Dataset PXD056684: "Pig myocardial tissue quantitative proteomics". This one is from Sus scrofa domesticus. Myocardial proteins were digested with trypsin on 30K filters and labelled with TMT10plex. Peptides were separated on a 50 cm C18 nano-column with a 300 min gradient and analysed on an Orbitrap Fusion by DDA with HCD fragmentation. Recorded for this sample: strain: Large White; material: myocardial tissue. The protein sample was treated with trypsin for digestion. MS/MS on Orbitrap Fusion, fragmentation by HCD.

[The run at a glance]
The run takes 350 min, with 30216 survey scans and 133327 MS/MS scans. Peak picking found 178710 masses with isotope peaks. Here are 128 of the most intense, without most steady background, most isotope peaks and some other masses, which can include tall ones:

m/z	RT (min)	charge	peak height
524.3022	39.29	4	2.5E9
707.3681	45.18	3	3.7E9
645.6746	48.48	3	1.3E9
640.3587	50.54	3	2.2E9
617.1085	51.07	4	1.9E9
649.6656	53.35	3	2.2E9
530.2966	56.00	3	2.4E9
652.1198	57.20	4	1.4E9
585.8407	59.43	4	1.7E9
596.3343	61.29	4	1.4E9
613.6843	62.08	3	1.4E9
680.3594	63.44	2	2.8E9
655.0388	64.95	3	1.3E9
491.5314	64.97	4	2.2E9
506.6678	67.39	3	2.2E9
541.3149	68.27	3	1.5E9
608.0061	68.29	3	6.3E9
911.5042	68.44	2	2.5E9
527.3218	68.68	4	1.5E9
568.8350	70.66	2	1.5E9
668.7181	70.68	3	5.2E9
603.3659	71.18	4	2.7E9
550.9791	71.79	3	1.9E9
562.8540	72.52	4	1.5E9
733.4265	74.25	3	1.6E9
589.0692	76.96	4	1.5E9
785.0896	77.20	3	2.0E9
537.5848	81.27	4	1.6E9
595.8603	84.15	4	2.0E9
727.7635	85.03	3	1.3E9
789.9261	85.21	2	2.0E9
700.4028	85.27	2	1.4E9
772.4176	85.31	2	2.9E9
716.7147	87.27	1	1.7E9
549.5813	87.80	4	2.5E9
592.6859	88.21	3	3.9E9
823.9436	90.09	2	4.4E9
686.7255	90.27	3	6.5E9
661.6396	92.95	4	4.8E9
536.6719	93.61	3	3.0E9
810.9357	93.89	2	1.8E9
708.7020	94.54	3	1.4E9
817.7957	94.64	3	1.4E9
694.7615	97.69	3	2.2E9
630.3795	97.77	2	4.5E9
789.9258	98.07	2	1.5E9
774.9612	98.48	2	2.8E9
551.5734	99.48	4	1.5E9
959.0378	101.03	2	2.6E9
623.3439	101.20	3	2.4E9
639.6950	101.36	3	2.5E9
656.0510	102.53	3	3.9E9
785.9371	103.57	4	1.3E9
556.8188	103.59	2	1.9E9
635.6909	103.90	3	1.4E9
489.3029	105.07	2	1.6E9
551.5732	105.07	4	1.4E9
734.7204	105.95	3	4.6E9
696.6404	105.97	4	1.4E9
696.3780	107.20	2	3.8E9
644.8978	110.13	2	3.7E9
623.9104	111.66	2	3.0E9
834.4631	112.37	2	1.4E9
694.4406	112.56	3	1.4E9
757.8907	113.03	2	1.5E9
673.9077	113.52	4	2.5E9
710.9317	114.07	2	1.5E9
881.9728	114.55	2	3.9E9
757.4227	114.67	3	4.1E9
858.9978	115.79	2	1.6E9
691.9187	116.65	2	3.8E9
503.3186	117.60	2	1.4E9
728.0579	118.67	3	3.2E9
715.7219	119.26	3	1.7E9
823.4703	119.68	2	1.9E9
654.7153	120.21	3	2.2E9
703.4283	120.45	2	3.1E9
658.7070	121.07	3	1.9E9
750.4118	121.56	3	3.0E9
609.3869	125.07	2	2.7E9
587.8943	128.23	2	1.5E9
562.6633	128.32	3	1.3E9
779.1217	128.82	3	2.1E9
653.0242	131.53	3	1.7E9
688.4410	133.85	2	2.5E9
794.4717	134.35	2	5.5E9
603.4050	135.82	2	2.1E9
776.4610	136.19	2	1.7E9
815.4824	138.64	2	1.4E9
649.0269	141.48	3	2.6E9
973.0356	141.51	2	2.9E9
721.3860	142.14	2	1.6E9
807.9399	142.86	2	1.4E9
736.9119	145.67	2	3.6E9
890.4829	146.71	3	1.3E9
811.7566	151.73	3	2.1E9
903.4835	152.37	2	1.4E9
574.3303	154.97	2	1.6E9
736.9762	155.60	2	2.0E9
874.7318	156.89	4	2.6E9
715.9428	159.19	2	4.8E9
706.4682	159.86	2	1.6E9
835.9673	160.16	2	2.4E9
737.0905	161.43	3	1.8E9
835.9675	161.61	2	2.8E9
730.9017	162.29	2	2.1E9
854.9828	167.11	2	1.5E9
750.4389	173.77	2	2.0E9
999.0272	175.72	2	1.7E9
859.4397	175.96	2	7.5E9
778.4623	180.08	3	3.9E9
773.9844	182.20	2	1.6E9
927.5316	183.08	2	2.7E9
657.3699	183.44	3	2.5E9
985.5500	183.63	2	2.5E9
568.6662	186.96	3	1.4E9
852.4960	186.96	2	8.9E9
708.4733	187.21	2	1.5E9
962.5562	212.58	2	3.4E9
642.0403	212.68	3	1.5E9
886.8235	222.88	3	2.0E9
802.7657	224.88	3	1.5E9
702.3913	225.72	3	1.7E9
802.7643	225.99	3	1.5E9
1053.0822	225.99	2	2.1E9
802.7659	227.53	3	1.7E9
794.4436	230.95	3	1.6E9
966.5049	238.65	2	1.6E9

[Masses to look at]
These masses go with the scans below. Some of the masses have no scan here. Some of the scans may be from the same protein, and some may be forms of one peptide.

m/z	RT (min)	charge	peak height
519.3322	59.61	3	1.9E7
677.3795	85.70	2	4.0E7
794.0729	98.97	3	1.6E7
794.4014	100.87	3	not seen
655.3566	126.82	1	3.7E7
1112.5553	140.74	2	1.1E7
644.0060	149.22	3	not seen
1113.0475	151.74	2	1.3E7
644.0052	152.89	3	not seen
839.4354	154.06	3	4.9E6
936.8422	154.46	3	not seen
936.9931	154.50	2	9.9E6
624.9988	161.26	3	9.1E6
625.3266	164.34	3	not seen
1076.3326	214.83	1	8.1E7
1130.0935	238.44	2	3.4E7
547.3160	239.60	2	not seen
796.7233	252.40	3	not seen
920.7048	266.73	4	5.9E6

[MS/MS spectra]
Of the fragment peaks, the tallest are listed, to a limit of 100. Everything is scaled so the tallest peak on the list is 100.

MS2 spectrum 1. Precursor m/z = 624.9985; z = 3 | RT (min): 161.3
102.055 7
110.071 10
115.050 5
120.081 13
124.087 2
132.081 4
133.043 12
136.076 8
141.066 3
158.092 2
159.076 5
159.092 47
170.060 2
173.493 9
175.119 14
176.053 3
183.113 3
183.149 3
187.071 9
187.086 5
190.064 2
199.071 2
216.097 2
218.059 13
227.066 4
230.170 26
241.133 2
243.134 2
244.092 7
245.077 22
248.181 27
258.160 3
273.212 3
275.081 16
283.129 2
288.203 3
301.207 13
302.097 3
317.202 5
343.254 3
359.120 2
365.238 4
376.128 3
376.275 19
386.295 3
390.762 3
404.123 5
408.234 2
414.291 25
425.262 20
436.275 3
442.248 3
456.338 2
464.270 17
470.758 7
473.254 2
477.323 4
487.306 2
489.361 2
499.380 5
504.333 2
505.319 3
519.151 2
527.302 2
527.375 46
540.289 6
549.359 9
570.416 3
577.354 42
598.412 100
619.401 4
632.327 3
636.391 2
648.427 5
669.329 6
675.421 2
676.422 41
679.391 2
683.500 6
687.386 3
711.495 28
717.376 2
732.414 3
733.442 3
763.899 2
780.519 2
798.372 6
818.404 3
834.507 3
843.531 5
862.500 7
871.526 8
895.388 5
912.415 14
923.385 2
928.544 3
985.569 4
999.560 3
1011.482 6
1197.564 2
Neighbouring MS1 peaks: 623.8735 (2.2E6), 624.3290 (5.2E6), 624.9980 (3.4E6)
Peak labels:
175.119 → y(1) +R
288.203 → y(2) +L
425.262 → y(3) +H
540.289 → y(4) +D
669.329 → y(5) +E
798.372 → y(6) +E
912.415 → y(7) +N
1011.482 → y(8) +V
1197.564 → y(9) +W
317.202 → b(1) +[TMT6plex]-S
464.270 → b(2) +F
577.354 → b(3) +L
676.422 → b(4) +V
862.500 → b(5) +W
158.092 → y(1)-NH3
408.234 → y(3)-NH3
895.388 → y(7)-NH3
436.275 → a(2)
549.359 → a(3)
648.427 → a(4)
834.507 → a(5)
102.055 → imm(E)
110.071 → imm(H)
120.081 → imm(F)
159.092 → imm(W)
230.170 → whole tag
Proposed peptide: [TMT6plex]-SFLVWVNEEDHLR
How sure: 99%
Source protein: Creatine kinase M-type (CKM, Q5XLD3)
Another precursor seems to contribute: [TMT6plex]-ALLAIC[Carbamidomethyl]GGED, 2+, precursor 624.33. Ions: b(2) 414.291, b(3) 527.375, b(4) 598.412, b(5) 711.495, b(6) 871.526, b(7) 928.544, b(8) 985.569

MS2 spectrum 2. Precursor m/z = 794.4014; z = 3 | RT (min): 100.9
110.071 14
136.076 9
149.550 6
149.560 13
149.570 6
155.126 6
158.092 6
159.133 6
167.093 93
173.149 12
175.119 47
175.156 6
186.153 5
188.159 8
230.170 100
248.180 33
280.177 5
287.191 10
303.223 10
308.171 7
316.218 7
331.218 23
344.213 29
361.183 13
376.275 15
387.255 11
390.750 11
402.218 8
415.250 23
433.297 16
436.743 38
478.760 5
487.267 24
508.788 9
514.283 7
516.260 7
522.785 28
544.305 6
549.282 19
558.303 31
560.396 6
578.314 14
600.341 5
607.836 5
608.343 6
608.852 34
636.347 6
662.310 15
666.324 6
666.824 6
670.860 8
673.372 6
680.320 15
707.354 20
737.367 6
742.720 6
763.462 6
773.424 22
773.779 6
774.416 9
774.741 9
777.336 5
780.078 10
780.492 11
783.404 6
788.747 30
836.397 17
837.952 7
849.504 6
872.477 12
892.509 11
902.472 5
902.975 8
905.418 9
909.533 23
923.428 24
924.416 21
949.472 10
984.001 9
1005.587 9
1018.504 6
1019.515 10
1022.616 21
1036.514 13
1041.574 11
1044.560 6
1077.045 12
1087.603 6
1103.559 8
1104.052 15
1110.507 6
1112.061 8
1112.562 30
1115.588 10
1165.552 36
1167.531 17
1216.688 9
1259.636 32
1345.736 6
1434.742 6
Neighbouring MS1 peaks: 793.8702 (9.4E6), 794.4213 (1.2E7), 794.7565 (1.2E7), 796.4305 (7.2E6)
Peak labels:
175.119 → y(1) +R
361.183 → y(3) +AD
662.310 → y(6) +VSN[Deamidated]
777.336 → y(7) +D
1110.507 → y(10) +SVF
1167.531 → y(11) +G
872.477 → b(7)
436.743 → b(7)^2+
487.267 → b(8)^2+ +T
1044.560 → b(9) +A
522.785 → b(9)^2+
558.303 → b(10)^2+ +A
607.836 → b(11)^2+ +V
636.347 → b(12)^2+ +G
1104.052 → b(21)^2+
158.092 → y(1)-NH3
670.860 → b(13)-H2O^2+
230.170 → whole tag
608.343 → b(11)^2+ isotope
Proposed peptide: [TMT6plex]-RGTGGVDTAAVGSVFDVSN[Deamidated]ADR
How sure: 98%
Source protein: Creatine kinase M-type (CKM, Q5XLD3)

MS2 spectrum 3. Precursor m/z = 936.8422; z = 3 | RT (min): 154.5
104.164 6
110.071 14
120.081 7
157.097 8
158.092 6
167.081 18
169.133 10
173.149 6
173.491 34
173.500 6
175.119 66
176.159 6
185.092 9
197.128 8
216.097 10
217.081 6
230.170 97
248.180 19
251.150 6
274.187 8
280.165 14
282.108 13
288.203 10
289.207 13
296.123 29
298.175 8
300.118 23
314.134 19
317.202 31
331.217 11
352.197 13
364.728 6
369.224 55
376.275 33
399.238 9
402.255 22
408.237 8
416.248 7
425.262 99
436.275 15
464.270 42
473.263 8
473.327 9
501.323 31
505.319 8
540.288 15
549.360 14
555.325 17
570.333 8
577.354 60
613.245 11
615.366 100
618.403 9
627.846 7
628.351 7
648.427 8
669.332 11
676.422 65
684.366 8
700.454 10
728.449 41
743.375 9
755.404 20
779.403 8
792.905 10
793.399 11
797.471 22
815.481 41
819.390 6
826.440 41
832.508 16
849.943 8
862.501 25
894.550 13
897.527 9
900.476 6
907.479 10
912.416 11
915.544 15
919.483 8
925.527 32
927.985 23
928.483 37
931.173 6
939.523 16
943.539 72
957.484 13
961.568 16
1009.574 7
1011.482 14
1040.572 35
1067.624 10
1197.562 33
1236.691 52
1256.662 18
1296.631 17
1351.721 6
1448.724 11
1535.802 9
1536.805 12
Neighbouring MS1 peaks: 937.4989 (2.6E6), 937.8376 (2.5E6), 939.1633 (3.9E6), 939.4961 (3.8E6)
Peak labels:
376.275 → y(1) +K[TMT6plex]
505.319 → y(2) +E
317.202 → b(1) +[TMT6plex]-S
464.270 → b(2) +F
577.354 → b(3) +L
676.422 → b(4) +V
862.501 → b(5) +W
961.568 → b(6) +V
1448.724 → b(10)
793.399 → b(11)^2+ +H
849.943 → b(12)^2+ +L
927.985 → b(13)^2+ +R
289.207 → a(1)
436.275 → a(2)
549.360 → a(3)
648.427 → a(4)
399.238 → internal LVW
110.071 → imm(H)
120.081 → imm(F)
230.170 → whole tag
928.483 → b(13)^2+ isotope
Proposed peptide: [TMT6plex]-SFLVWVNEEDHLRVISM[Oxidation]EK[TMT6plex] isolated at M+3
How sure: 99%
Source protein: Creatine kinase M-type (CKM, Q5XLD3)

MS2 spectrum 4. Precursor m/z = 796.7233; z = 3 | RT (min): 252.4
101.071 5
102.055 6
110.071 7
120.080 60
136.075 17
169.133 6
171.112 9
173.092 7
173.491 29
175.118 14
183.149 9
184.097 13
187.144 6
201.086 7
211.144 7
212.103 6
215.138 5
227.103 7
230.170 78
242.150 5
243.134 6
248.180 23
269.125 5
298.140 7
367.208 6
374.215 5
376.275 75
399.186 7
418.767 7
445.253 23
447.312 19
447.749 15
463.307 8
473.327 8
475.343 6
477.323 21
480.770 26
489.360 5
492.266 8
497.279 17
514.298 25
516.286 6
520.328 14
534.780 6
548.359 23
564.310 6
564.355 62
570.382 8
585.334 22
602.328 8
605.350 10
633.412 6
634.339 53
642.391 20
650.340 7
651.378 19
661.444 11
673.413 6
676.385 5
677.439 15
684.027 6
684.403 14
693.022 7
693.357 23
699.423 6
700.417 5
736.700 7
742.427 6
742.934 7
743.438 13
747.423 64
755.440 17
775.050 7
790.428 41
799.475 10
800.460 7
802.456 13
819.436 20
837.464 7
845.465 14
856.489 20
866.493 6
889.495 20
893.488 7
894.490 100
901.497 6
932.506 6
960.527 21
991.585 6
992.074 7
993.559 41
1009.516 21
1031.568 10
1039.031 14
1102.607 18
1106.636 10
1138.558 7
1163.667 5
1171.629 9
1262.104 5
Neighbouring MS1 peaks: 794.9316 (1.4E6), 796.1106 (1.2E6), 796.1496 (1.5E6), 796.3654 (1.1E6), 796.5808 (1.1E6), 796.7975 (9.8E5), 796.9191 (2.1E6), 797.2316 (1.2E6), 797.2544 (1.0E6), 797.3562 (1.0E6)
Peak labels: nothing assigned
Proposed peptide: no reliable match

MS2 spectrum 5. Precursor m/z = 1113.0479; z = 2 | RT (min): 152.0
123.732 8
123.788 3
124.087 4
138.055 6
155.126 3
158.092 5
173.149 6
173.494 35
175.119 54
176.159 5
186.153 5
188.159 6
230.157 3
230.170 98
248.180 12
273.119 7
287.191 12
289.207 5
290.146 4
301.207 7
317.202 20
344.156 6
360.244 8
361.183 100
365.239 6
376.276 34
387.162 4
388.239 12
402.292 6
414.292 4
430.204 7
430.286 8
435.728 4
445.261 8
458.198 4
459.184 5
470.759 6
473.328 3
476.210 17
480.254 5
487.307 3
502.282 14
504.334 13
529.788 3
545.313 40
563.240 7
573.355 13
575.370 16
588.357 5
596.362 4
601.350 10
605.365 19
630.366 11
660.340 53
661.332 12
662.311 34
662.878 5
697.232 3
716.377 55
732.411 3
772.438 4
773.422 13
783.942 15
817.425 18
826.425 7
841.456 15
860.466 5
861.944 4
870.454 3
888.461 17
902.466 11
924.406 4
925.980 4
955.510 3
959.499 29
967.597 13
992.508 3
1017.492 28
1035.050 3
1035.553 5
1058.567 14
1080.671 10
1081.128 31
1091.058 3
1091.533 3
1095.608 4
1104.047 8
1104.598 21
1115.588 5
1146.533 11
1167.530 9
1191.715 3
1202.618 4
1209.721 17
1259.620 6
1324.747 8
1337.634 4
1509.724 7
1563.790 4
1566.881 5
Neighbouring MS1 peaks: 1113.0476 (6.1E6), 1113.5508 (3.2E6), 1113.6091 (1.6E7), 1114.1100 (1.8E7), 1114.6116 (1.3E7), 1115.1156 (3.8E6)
Relative to scan 2, this peptide measures about 156.10 Da lighter. The peaks in common include that scan's y(1), y(3), y(6) and y(11). Shifted by that mass: scan 2's b(7) to 716.377 (b(6) here), b(9) to 888.461 (b(8) here).
Peak labels:
175.119 → y(1) +R
290.146 → y(2) +D
361.183 → y(3) +A
476.210 → y(4) +N[Deamidated]
563.240 → y(5) +S
662.311 → y(6) +V
924.406 → y(8) +FD
1167.530 → y(11) +GSV
1337.634 → y(13) +AV
1509.724 → y(15) +TA
287.191 → b(1) +[TMT6plex]-G
388.239 → b(2) +T
445.261 → b(3) +G
502.282 → b(4) +G
601.350 → b(5) +V
716.377 → b(6) +D
817.425 → b(7) +T
888.461 → b(8) +A
959.499 → b(9) +A
1058.567 → b(10) +V
1115.588 → b(11) +G
1202.618 → b(12) +S
1563.790 → b(15) +VFD
158.092 → y(1)-NH3
273.119 → y(2)-NH3
344.156 → y(3)-NH3
458.198 → y(4)-H2O
459.184 → y(4)-NH3
870.454 → b(8)-H2O
360.244 → a(2)
573.355 → a(5)
860.466 → a(8)
1104.047 → parent-H2O^2+
230.170 → whole tag
Proposed peptide: [TMT6plex]-GTGGVDTAAVGSVFDVSN[Deamidated]ADR
How sure: 99%
Source protein: Creatine kinase M-type (CKM, Q5XLD3)

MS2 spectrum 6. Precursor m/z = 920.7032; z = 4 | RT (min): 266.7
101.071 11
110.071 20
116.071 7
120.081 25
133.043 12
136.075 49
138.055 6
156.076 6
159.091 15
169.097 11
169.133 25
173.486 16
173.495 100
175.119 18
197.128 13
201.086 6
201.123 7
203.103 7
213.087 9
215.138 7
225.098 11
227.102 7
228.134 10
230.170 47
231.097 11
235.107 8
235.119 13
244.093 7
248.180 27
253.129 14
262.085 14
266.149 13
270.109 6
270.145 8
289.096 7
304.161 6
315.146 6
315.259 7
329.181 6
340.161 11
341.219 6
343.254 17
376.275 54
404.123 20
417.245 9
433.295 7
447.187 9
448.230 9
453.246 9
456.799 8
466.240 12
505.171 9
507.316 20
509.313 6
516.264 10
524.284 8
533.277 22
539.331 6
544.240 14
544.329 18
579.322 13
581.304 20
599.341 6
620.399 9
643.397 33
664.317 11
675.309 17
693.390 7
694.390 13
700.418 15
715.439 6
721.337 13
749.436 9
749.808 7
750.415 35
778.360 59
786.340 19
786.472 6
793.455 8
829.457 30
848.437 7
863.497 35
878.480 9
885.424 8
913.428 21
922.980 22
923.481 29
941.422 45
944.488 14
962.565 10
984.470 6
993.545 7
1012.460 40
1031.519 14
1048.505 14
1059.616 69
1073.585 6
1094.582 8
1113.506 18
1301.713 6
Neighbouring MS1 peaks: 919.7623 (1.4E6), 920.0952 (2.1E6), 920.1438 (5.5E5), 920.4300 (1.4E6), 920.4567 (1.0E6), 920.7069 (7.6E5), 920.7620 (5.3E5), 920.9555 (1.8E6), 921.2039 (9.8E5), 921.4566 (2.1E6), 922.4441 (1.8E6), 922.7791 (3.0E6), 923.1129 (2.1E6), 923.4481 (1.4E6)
Peak labels: nothing assigned
Proposed peptide: no peptide assigned
Seems to contain ions of: [TMT6plex]-TSDMGGYATC[Carbamidomethyl]QDFTEAVIGALSHP, 3+, precursor 919.76. Ions: y(1) 116.071, y(2) 253.129, y(3) 340.161, y(4) 453.246, y(5) 524.284, b(3) 533.277, y(6) 581.304, b(4) 664.317, y(7) 694.390, b(5) 721.337, b(6) 778.360, y(8) 793.455, b(7) 941.422, b(8) 1012.460, y(11) 1094.582, b(9) 1113.506

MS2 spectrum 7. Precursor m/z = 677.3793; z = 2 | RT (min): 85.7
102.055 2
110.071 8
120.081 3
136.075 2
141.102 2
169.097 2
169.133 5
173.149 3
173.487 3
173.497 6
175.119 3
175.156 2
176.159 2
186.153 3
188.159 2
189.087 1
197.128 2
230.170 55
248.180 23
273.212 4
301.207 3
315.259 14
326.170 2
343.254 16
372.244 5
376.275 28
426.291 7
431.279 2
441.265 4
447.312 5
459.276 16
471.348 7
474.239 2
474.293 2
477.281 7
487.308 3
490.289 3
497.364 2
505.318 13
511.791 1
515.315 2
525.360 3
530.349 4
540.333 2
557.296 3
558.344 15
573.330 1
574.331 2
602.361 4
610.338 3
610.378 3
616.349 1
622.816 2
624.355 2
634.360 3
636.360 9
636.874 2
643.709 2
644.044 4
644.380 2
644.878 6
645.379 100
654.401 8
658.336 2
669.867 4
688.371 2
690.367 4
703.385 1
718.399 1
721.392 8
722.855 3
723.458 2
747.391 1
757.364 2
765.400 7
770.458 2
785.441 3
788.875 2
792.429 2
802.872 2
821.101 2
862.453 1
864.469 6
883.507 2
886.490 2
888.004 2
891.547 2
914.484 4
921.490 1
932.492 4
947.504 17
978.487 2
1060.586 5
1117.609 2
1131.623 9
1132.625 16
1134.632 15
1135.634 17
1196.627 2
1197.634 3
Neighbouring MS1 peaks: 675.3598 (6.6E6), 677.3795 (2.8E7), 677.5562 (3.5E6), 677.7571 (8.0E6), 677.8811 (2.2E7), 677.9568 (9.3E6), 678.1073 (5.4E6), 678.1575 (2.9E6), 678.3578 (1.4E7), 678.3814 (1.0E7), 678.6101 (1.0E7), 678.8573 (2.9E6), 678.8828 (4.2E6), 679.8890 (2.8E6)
Peak labels:
376.275 → y(1) +K[TMT6plex]
505.318 → y(2) +E
636.360 → y(3) +M
765.400 → y(4) +E
864.469 → y(5) +V
343.254 → b(1) +[TMT6plex]-L
490.289 → b(2) +M[Oxidation]
718.399 → b(4) +VE
978.487 → b(6) +ME
487.308 → y(2)-H2O
747.391 → y(4)-H2O
947.504 → y(6)-CH4SO
426.291 → b(2)-CH4SO
525.360 → b(3)-CH4SO
654.401 → b(4)-CH4SO
785.441 → b(5)-CH4SO
914.484 → b(6)-CH4SO
315.259 → a(1)
645.379 → parent-CH4SO^2+
102.055 → imm(E)
230.170 → whole tag
Proposed peptide: [TMT6plex]-LM[Oxidation]VEMEK[TMT6plex]
How sure: 99%
Source protein: Creatine kinase M-type (CKM, Q5XLD3)

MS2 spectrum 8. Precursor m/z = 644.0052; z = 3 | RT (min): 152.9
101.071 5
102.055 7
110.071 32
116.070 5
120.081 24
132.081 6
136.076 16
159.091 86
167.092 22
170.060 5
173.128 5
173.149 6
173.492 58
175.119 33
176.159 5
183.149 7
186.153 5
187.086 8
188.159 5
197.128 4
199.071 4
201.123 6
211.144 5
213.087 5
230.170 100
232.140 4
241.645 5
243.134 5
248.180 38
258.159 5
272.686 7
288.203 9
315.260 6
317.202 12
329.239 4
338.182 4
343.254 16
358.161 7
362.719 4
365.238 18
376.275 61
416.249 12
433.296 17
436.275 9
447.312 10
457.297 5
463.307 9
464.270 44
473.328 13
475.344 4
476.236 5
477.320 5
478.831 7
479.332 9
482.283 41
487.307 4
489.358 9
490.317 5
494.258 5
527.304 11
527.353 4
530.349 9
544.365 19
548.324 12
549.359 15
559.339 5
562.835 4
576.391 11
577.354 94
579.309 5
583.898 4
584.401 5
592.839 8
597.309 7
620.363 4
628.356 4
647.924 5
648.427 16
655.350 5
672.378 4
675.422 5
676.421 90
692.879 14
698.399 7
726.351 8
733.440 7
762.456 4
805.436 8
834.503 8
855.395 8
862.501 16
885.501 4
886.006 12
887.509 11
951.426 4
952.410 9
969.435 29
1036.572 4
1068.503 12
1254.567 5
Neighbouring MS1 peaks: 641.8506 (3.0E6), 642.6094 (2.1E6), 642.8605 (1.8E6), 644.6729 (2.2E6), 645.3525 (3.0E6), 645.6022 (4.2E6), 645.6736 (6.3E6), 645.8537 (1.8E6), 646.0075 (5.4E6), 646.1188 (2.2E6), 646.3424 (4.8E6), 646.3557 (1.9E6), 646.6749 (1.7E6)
Relative to scan 1, the neutral mass is about 57.02 Da heavier. Recurring here: that scan's b(1), b(2), b(3), b(4), b(5), y(1) and y(2). Moved by the same mass: that scan's y(3) to 482.283, y(4) to 597.309, y(5) to 726.351, y(6) to 855.395, y(7) to 969.435.
Peak labels:
175.119 → y(1) +R
288.203 → y(2) +L
482.283 → y(3) +H[Carbamidomethyl]
241.645 → y(3)^2+
597.309 → y(4) +D
726.351 → y(5) +E
855.395 → y(6) +E
969.435 → y(7) +N
1068.503 → y(8) +V
317.202 → b(1) +[TMT6plex]-S
464.270 → b(2) +F
577.354 → b(3) +L
676.421 → b(4) +V
862.501 → b(5) +W
951.426 → y(7)-H2O
952.410 → y(7)-NH3
559.339 → b(3)-H2O
436.275 → a(2)
549.359 → a(3)
648.427 → a(4)
834.503 → a(5)
102.055 → imm(E)
110.071 → imm(H)
120.081 → imm(F)
159.091 → imm(W)
230.170 → whole tag
Proposed peptide: [TMT6plex]-SFLVWVNEEDH[Carbamidomethyl]LR
How sure: 90%
Source protein: Creatine kinase M-type (CKM, Q5XLD3)

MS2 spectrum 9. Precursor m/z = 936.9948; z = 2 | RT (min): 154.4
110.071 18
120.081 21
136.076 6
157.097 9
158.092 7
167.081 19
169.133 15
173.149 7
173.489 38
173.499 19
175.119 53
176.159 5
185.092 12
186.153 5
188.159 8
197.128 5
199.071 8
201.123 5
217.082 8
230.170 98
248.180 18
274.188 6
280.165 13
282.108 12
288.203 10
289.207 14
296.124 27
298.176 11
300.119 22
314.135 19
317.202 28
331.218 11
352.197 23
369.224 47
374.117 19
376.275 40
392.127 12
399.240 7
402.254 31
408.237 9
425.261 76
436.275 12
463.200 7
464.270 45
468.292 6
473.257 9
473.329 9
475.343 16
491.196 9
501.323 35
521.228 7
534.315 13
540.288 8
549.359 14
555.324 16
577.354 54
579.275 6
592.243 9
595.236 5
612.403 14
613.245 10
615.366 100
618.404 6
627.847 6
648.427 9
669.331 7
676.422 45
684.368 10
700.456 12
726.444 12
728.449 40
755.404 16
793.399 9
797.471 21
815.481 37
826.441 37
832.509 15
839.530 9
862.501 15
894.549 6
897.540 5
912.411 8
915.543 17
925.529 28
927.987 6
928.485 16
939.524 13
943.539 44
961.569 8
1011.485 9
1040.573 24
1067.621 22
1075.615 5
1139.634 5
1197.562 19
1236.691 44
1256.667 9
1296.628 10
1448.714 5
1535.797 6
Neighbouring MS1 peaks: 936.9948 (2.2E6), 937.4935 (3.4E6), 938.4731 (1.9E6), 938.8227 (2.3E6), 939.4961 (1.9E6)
The same neutral mass as scan 1, at another charge, but 7 min earlier. Shared peaks include scan 1's y(1), y(2), y(3), y(4), y(5), y(7), y(8) and y(9).
Peak labels:
175.119 → y(1) +R
288.203 → y(2) +L
425.261 → y(3) +H
540.288 → y(4) +D
669.331 → y(5) +E
912.411 → y(7) +NE
1011.485 → y(8) +V
1197.562 → y(9) +W
1296.628 → y(10) +V
317.202 → b(1) +[TMT6plex]-S
464.270 → b(2) +F
577.354 → b(3) +L
676.422 → b(4) +V
862.501 → b(5) +W
961.569 → b(6) +V
1075.615 → b(7) +N
1448.714 → b(10) +EED
793.399 → b(11)^2+ +H
158.092 → y(1)-NH3
408.237 → y(3)-NH3
289.207 → a(1)
436.275 → a(2)
549.359 → a(3)
648.427 → a(4)
927.987 → parent-H2O^2+
928.485 → parent-NH3^2+
374.117 → internal EED
399.240 → internal LVW
110.071 → imm(H)
120.081 → imm(F)
230.170 → whole tag
Proposed peptide: [TMT6plex]-SFLVWVNEEDHLR
How sure: 99%
Source protein: Creatine kinase M-type (CKM, Q5XLD3)

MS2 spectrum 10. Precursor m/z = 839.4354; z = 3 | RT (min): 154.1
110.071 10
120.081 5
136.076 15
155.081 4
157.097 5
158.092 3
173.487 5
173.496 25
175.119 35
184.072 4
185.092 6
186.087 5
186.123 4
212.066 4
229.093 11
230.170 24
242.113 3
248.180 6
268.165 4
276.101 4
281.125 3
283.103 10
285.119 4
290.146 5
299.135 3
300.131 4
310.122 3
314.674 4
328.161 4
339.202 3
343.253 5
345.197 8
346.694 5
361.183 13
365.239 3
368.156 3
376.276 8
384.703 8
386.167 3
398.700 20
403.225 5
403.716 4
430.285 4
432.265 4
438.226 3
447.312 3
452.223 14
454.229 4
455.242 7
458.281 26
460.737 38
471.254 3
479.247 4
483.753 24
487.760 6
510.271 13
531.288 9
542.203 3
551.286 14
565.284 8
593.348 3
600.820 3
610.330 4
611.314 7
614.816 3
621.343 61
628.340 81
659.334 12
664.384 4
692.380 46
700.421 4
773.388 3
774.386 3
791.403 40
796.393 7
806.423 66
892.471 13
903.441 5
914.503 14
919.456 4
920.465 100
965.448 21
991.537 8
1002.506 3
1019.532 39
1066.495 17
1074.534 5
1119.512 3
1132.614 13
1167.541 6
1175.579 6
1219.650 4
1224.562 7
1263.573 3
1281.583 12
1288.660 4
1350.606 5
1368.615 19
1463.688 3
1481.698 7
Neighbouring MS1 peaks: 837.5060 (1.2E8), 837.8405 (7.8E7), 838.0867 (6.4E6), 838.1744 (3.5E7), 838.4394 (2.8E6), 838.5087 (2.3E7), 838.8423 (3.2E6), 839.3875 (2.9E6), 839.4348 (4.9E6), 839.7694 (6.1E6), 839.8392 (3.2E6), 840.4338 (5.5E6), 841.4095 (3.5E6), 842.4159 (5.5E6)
Peak labels:
175.119 → y(1) +R
914.503 → y(9)
1074.534 → y(10) +C[Carbamidomethyl]
1175.579 → y(11) +T
1288.660 → y(12) +L
659.334 → b(3) +[TMT6plex]-WNE
796.393 → b(4) +H
398.700 → b(4)^2+
455.242 → b(5)^2+ +L
483.753 → b(6)^2+ +G
565.284 → b(7)^2+ +Y
614.816 → b(8)^2+ +V
158.092 → y(1)-NH3
281.125 → internal PSN-H2O
299.135 → internal PSN
110.071 → imm(H)
136.076 → imm(Y)
230.170 → whole tag
Proposed peptide: [TMT6plex]-WNEHLGYVLTC[Carbamidomethyl]PSNLGTGLR
How sure: 99%
Source protein: Creatine kinase M-type (CKM, Q5XLD3)

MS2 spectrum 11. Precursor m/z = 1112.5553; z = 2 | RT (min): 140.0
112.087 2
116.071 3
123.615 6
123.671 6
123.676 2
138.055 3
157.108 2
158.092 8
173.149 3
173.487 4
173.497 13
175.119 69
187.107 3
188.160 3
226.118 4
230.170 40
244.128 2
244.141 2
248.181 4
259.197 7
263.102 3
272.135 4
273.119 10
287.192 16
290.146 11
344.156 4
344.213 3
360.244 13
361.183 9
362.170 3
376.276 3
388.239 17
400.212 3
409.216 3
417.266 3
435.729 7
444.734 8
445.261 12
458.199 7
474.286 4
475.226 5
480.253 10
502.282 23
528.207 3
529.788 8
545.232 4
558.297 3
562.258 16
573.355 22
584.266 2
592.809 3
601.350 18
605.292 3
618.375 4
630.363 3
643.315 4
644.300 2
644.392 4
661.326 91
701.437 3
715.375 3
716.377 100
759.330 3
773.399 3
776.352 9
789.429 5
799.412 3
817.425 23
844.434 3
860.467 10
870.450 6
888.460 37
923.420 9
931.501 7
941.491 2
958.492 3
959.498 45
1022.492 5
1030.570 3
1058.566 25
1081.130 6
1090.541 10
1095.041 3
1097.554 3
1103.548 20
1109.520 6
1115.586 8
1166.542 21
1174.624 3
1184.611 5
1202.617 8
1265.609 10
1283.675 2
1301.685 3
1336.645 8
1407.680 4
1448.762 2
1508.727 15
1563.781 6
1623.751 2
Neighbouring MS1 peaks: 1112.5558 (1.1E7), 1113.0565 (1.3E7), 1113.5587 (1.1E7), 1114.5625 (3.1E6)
Against scan 5, the neutral mass is about 0.99 Da lighter. Recurring here: scan 5's b(9), b(10), b(11), b(12), b(15), y(1), y(2) and y(3). Moved by the same mass: scan 5's y(4) to 475.226, y(5) to 562.258, y(6) to 661.326, y(8) to 923.420, y(11) to 1166.542.
Peak labels:
175.119 → y(1) +R
290.146 → y(2) +D
361.183 → y(3) +A
475.226 → y(4) +N
562.258 → y(5) +S
661.326 → y(6) +V
776.352 → y(7) +D
923.420 → y(8) +F
1022.492 → y(9) +V
1109.520 → y(10) +S
1166.542 → y(11) +G
1265.609 → y(12) +V
1336.645 → y(13) +A
1407.680 → y(14) +A
1508.727 → y(15) +T
1623.751 → y(16) +D
287.192 → b(1) +[TMT6plex]-G
388.239 → b(2) +T
445.261 → b(3) +G
502.282 → b(4) +G
601.350 → b(5) +V
716.377 → b(6) +D
817.425 → b(7) +T
888.460 → b(8) +A
959.498 → b(9) +A
1058.566 → b(10) +V
1115.586 → b(11) +G
1202.617 → b(12) +S
1301.685 → b(13) +V
1448.762 → b(14) +F
1563.781 → b(15) +D
157.108 → y(1)-H2O
158.092 → y(1)-NH3
272.135 → y(2)-H2O
273.119 → y(2)-NH3
344.156 → y(3)-NH3
458.199 → y(4)-NH3
545.232 → y(5)-NH3
643.315 → y(6)-H2O
644.300 → y(6)-NH3
759.330 → y(7)-NH3
799.412 → b(7)-H2O
870.450 → b(8)-H2O
941.491 → b(9)-H2O
1184.611 → b(12)-H2O
1283.675 → b(13)-H2O
259.197 → a(1)
360.244 → a(2)
417.266 → a(3)
474.286 → a(4)
573.355 → a(5)
789.429 → a(7)
860.467 → a(8)
931.501 → a(9)
1030.570 → a(10)
1174.624 → a(12)
1103.548 → parent-H2O^2+
187.107 → internal SV
226.118 → internal TAA-H2O
244.128 → internal TAA
263.102 → internal FD
362.170 → internal VFD
112.087 → imm(R-NH3)
230.170 → whole tag
Proposed peptide: [TMT6plex]-GTGGVDTAAVGSVFDVSNADR
How sure: 99%
Source protein: Creatine kinase M-type (CKM, Q5XLD3)

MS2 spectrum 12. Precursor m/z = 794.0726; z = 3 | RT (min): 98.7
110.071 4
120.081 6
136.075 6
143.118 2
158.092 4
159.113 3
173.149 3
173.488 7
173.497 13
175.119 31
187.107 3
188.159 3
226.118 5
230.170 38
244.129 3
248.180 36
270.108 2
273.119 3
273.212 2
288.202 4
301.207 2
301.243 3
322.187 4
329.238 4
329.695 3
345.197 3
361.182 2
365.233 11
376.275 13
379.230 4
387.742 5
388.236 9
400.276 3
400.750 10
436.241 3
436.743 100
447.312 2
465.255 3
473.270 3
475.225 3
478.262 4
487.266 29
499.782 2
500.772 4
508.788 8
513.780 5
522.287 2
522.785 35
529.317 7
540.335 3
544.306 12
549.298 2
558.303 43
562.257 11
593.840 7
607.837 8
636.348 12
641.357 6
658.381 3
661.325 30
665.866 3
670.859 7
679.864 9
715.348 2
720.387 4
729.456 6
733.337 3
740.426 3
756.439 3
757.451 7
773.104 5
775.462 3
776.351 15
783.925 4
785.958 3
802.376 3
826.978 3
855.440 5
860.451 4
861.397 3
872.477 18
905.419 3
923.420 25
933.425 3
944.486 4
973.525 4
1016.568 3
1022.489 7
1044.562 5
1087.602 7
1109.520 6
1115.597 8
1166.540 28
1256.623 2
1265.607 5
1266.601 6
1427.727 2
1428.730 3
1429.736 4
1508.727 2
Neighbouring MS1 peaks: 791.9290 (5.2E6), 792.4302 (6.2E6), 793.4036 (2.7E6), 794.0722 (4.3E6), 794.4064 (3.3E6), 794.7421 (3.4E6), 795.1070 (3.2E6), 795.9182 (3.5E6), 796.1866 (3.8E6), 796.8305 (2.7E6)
Against scan 2, the neutral mass is about 0.99 Da lighter. Shared peaks include scan 2's b(8)^2+, b(9), b(9)^2+, b(10)^2+, b(11)^2+, b(12)^2+, y(1) and y(3). Shifted by that mass: that scan's y(6) to 661.325, y(7) to 776.351, y(10) to 1109.520, y(11) to 1166.540.
Peak labels:
175.119 → y(1) +R
361.182 → y(3) +AD
475.225 → y(4) +N
562.257 → y(5) +S
661.325 → y(6) +V
776.351 → y(7) +D
923.420 → y(8) +F
1022.489 → y(9) +V
1109.520 → y(10) +S
1166.540 → y(11) +G
1265.607 → y(12) +V
1508.727 → y(15) +TAA
658.381 → b(5)
329.695 → b(5)^2+
757.451 → b(6) +V
379.230 → b(6)^2+
872.477 → b(7) +D
436.743 → b(7)^2+
973.525 → b(8) +T
487.266 → b(8)^2+
1044.562 → b(9) +A
522.785 → b(9)^2+
1115.597 → b(10) +A
558.303 → b(10)^2+
607.837 → b(11)^2+ +V
636.348 → b(12)^2+ +G
679.864 → b(13)^2+ +S
860.451 → b(16)^2+ +VFD
158.092 → y(1)-NH3
273.119 → y(2)-NH3
641.357 → b(5)-NH3
740.426 → b(6)-NH3
478.262 → b(8)-H2O^2+
513.780 → b(9)-H2O^2+
549.298 → b(10)-H2O^2+
670.859 → b(13)-H2O^2+
720.387 → b(14)-H2O^2+
944.486 → b(18)-H2O^2+
729.456 → a(6)
1016.568 → a(9)
1087.602 → a(10)
159.113 → internal SV-CO
187.107 → internal SV
226.118 → internal TAA-H2O
244.129 → internal TAA
120.081 → imm(F)
230.170 → whole tag
1266.601 → y(12) isotope
Proposed peptide: [TMT6plex]-RGTGGVDTAAVGSVFDVSNADR
How sure: 99%
Source protein: Creatine kinase M-type (CKM, Q5XLD3)

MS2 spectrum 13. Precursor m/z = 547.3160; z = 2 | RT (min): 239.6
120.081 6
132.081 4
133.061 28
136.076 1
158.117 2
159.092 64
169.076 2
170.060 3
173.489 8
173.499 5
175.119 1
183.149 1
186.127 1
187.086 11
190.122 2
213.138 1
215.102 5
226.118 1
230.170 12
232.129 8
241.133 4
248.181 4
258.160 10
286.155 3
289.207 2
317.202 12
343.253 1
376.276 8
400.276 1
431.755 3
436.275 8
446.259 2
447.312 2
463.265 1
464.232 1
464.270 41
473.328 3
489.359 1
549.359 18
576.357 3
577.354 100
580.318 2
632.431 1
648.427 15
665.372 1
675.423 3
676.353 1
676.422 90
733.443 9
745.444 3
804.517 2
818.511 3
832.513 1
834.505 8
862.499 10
Compared with scan 1, the neutral mass is about 779.36 Da lighter. Shared peaks include that scan's b(1), b(2), b(3), b(4) and b(5). Shifted by that mass: scan 1's y(7) to 133.061 (y(1) here), y(8) to 232.129 (y(2) here).
Peak labels:
133.061 → y(1) +N
232.129 → y(2) +V
317.202 → b(1) +[TMT6plex]-S
464.270 → b(2) +F
577.354 → b(3) +L
676.422 → b(4) +V
862.499 → b(5) +W
215.102 → y(2)-NH3
446.259 → b(2)-H2O
289.207 → a(1)
436.275 → a(2)
549.359 → a(3)
648.427 → a(4)
834.505 → a(5)
258.160 → internal VW-CO
286.155 → internal VW
120.081 → imm(F)
159.092 → imm(W)
230.170 → whole tag
Proposed peptide: [TMT6plex]-SFLVWVN
How sure: 98%
Source protein: Creatine kinase M-type (CKM, Q5XLD3)

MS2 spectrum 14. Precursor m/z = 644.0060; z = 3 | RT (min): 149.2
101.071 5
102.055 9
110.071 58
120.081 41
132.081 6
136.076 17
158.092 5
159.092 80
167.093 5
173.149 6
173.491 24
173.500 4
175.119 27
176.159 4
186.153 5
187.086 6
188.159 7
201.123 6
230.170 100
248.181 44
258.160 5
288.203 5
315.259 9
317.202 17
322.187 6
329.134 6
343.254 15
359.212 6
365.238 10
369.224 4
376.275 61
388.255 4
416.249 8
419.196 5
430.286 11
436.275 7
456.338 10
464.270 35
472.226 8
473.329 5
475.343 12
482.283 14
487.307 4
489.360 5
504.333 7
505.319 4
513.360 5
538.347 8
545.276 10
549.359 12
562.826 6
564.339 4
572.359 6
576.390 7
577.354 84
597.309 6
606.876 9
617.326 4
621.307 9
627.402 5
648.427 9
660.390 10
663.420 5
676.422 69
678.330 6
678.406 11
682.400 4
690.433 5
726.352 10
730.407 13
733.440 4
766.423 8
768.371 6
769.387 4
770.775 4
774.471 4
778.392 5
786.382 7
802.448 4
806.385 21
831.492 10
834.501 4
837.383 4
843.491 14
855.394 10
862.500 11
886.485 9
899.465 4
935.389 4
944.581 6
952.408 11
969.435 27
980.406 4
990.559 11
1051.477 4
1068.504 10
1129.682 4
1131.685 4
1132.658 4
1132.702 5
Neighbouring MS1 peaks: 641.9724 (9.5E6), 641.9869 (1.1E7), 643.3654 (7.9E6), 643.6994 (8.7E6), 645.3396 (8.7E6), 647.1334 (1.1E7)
The same precursor as scan 8, but 4 min earlier. Shared peaks include scan 8's y(1), y(2), y(3), y(4), y(5), y(6), y(7) and y(8).
Peak labels:
175.119 → y(1) +R
288.203 → y(2) +L
482.283 → y(3) +H[Carbamidomethyl]
597.309 → y(4) +D
726.352 → y(5) +E
855.394 → y(6) +E
969.435 → y(7) +N
1068.504 → y(8) +V
317.202 → b(1) +[TMT6plex]-S
464.270 → b(2) +F
577.354 → b(3) +L
676.422 → b(4) +V
862.500 → b(5) +W
158.092 → y(1)-NH3
837.383 → y(6)-H2O
419.196 → y(6)-H2O^2+
952.408 → y(7)-NH3
1051.477 → y(8)-NH3
436.275 → a(2)
549.359 → a(3)
648.427 → a(4)
834.501 → a(5)
102.055 → imm(E)
110.071 → imm(H)
120.081 → imm(F)
159.092 → imm(W)
230.170 → whole tag
Proposed peptide: [TMT6plex]-SFLVWVNEEDH[Carbamidomethyl]LR
How sure: 75%
Source protein: Creatine kinase M-type (CKM, Q5XLD3), if the peptide is right

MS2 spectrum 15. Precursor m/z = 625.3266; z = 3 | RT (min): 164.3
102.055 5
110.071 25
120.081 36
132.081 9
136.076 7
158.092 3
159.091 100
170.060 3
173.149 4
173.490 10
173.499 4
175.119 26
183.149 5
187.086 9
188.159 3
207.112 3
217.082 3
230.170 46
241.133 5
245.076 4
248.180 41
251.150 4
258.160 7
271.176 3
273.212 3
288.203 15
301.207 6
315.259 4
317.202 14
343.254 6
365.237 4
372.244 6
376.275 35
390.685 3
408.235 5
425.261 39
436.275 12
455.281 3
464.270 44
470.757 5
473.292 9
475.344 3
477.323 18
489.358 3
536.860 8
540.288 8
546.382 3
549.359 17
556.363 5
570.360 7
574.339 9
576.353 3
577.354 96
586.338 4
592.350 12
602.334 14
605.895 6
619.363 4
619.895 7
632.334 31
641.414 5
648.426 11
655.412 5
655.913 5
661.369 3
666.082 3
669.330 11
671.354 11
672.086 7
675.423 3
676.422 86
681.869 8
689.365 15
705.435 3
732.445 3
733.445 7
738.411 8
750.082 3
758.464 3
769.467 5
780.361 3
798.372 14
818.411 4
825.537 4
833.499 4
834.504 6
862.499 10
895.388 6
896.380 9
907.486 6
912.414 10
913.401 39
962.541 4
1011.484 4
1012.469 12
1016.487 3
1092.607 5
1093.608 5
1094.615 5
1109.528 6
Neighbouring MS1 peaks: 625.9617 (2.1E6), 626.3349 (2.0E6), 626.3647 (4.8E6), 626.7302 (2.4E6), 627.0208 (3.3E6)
Relative to scan 9, the neutral mass is about 0.98 Da heavier. The peaks in common include that scan's b(3), b(4), b(5), y(1), y(2), y(3), y(4) and y(5). Shifted by that mass: that scan's y(7) to 913.401, y(8) to 1012.469.
Peak labels:
175.119 → y(1) +R
288.203 → y(2) +L
425.261 → y(3) +H
540.288 → y(4) +D
669.330 → y(5) +E
798.372 → y(6) +E
913.401 → y(7) +N[Deamidated]
1012.469 → y(8) +V
317.202 → b(1) +[TMT6plex]-S
464.270 → b(2) +F
577.354 → b(3) +L
676.422 → b(4) +V
862.499 → b(5) +W
158.092 → y(1)-NH3
271.176 → y(2)-NH3
408.235 → y(3)-NH3
780.361 → y(6)-H2O
390.685 → y(6)-H2O^2+
895.388 → y(7)-H2O
896.380 → y(7)-NH3
436.275 → a(2)
549.359 → a(3)
648.426 → a(4)
834.504 → a(5)
217.082 → internal N[Deamidated]E-CO
245.076 → internal N[Deamidated]E
251.150 → internal HL
102.055 → imm(E)
110.071 → imm(H)
120.081 → imm(F)
159.091 → imm(W)
230.170 → whole tag
Proposed peptide: [TMT6plex]-SFLVWVN[Deamidated]EEDHLR
How sure: 99%
Source protein: Creatine kinase M-type (CKM, Q5XLD3)

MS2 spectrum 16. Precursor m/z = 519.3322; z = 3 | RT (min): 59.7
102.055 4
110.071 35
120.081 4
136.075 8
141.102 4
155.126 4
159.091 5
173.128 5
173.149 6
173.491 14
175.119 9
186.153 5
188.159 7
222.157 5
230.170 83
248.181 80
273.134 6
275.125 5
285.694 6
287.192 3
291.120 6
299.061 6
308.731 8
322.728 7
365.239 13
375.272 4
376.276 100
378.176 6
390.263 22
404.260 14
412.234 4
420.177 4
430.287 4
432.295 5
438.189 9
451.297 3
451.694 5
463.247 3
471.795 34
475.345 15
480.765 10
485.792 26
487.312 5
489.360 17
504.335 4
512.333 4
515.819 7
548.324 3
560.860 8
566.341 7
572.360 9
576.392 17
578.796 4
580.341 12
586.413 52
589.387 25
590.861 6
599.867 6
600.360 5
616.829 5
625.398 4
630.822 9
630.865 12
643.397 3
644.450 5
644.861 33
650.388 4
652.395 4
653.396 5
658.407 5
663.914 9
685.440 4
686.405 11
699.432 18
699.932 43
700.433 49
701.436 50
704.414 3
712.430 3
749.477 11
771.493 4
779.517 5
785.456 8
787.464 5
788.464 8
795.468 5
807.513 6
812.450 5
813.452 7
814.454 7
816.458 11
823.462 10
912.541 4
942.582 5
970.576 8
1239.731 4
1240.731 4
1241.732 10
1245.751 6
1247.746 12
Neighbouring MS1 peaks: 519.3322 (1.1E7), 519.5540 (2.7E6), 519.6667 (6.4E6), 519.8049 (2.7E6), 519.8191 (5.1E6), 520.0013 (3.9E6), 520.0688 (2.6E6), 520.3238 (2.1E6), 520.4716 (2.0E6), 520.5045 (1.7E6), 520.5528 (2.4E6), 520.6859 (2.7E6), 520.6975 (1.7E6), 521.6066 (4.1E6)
Peak labels:
376.276 → y(1) +K[TMT6plex]
489.360 → y(2) +L
586.413 → y(3) +P
749.477 → y(4) +Y
912.541 → y(5) +Y
287.192 → b(1) +[TMT6plex]-G
644.450 → b(2) +K[TMT6plex]
322.728 → b(2)^2+
807.513 → b(3) +Y
404.260 → b(3)^2+
970.576 → b(4) +Y
485.792 → b(4)^2+
590.861 → b(6)^2+ +PL
779.517 → a(3)
942.582 → a(4)
136.075 → imm(Y)
230.170 → whole tag
Proposed peptide: [TMT6plex]-GK[TMT6plex]YYPLK[TMT6plex]
How sure: 99%
Source protein: Creatine kinase M-type (CKM, Q5XLD3)

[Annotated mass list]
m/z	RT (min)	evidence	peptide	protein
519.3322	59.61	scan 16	[TMT6plex]-GK[TMT6plex]YYPLK[TMT6plex]	CKM
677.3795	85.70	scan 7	[TMT6plex]-LM[Oxidation]VEMEK[TMT6plex]	CKM
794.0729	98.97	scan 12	[TMT6plex]-RGTGGVDTAAVGSVFDVSNADR	CKM
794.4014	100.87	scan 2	[TMT6plex]-RGTGGVDTAAVGSVFDVSN[Deamidated]ADR	CKM
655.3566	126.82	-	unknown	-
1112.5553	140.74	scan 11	[TMT6plex]-GTGGVDTAAVGSVFDVSNADR	CKM
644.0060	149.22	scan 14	[TMT6plex]-SFLVWVNEEDH[Carbamidomethyl]LR (uncertain)	CKM, if the peptide is right
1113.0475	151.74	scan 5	[TMT6plex]-GTGGVDTAAVGSVFDVSN[Deamidated]ADR	CKM
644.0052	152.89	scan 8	[TMT6plex]-SFLVWVNEEDH[Carbamidomethyl]LR	CKM
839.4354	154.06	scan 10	[TMT6plex]-WNEHLGYVLTC[Carbamidomethyl]PSNLGTGLR	CKM
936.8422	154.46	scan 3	[TMT6plex]-SFLVWVNEEDHLRVISM[Oxidation]EK[TMT6plex] isolated at M+3	CKM
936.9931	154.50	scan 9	[TMT6plex]-SFLVWVNEEDHLR	CKM
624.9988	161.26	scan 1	[TMT6plex]-SFLVWVNEEDHLR	CKM
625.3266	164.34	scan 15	[TMT6plex]-SFLVWVN[Deamidated]EEDHLR	CKM
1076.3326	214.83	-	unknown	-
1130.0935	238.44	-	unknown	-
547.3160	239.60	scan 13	[TMT6plex]-SFLVWVN	CKM
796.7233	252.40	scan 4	unknown	-
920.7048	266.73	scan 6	unknown	-

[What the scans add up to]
- Scans 1, 2, 3, 5, 7, 8, 9, 10, 11, 12, 13, 15 and 16: 8 peptides of Creatine kinase M-type (CKM, Q5XLD3). These scans cover residues 171-177, 224-242, 273-292, 320-341 and 359-365 of its 381 residues. Scan 14 may belong here too.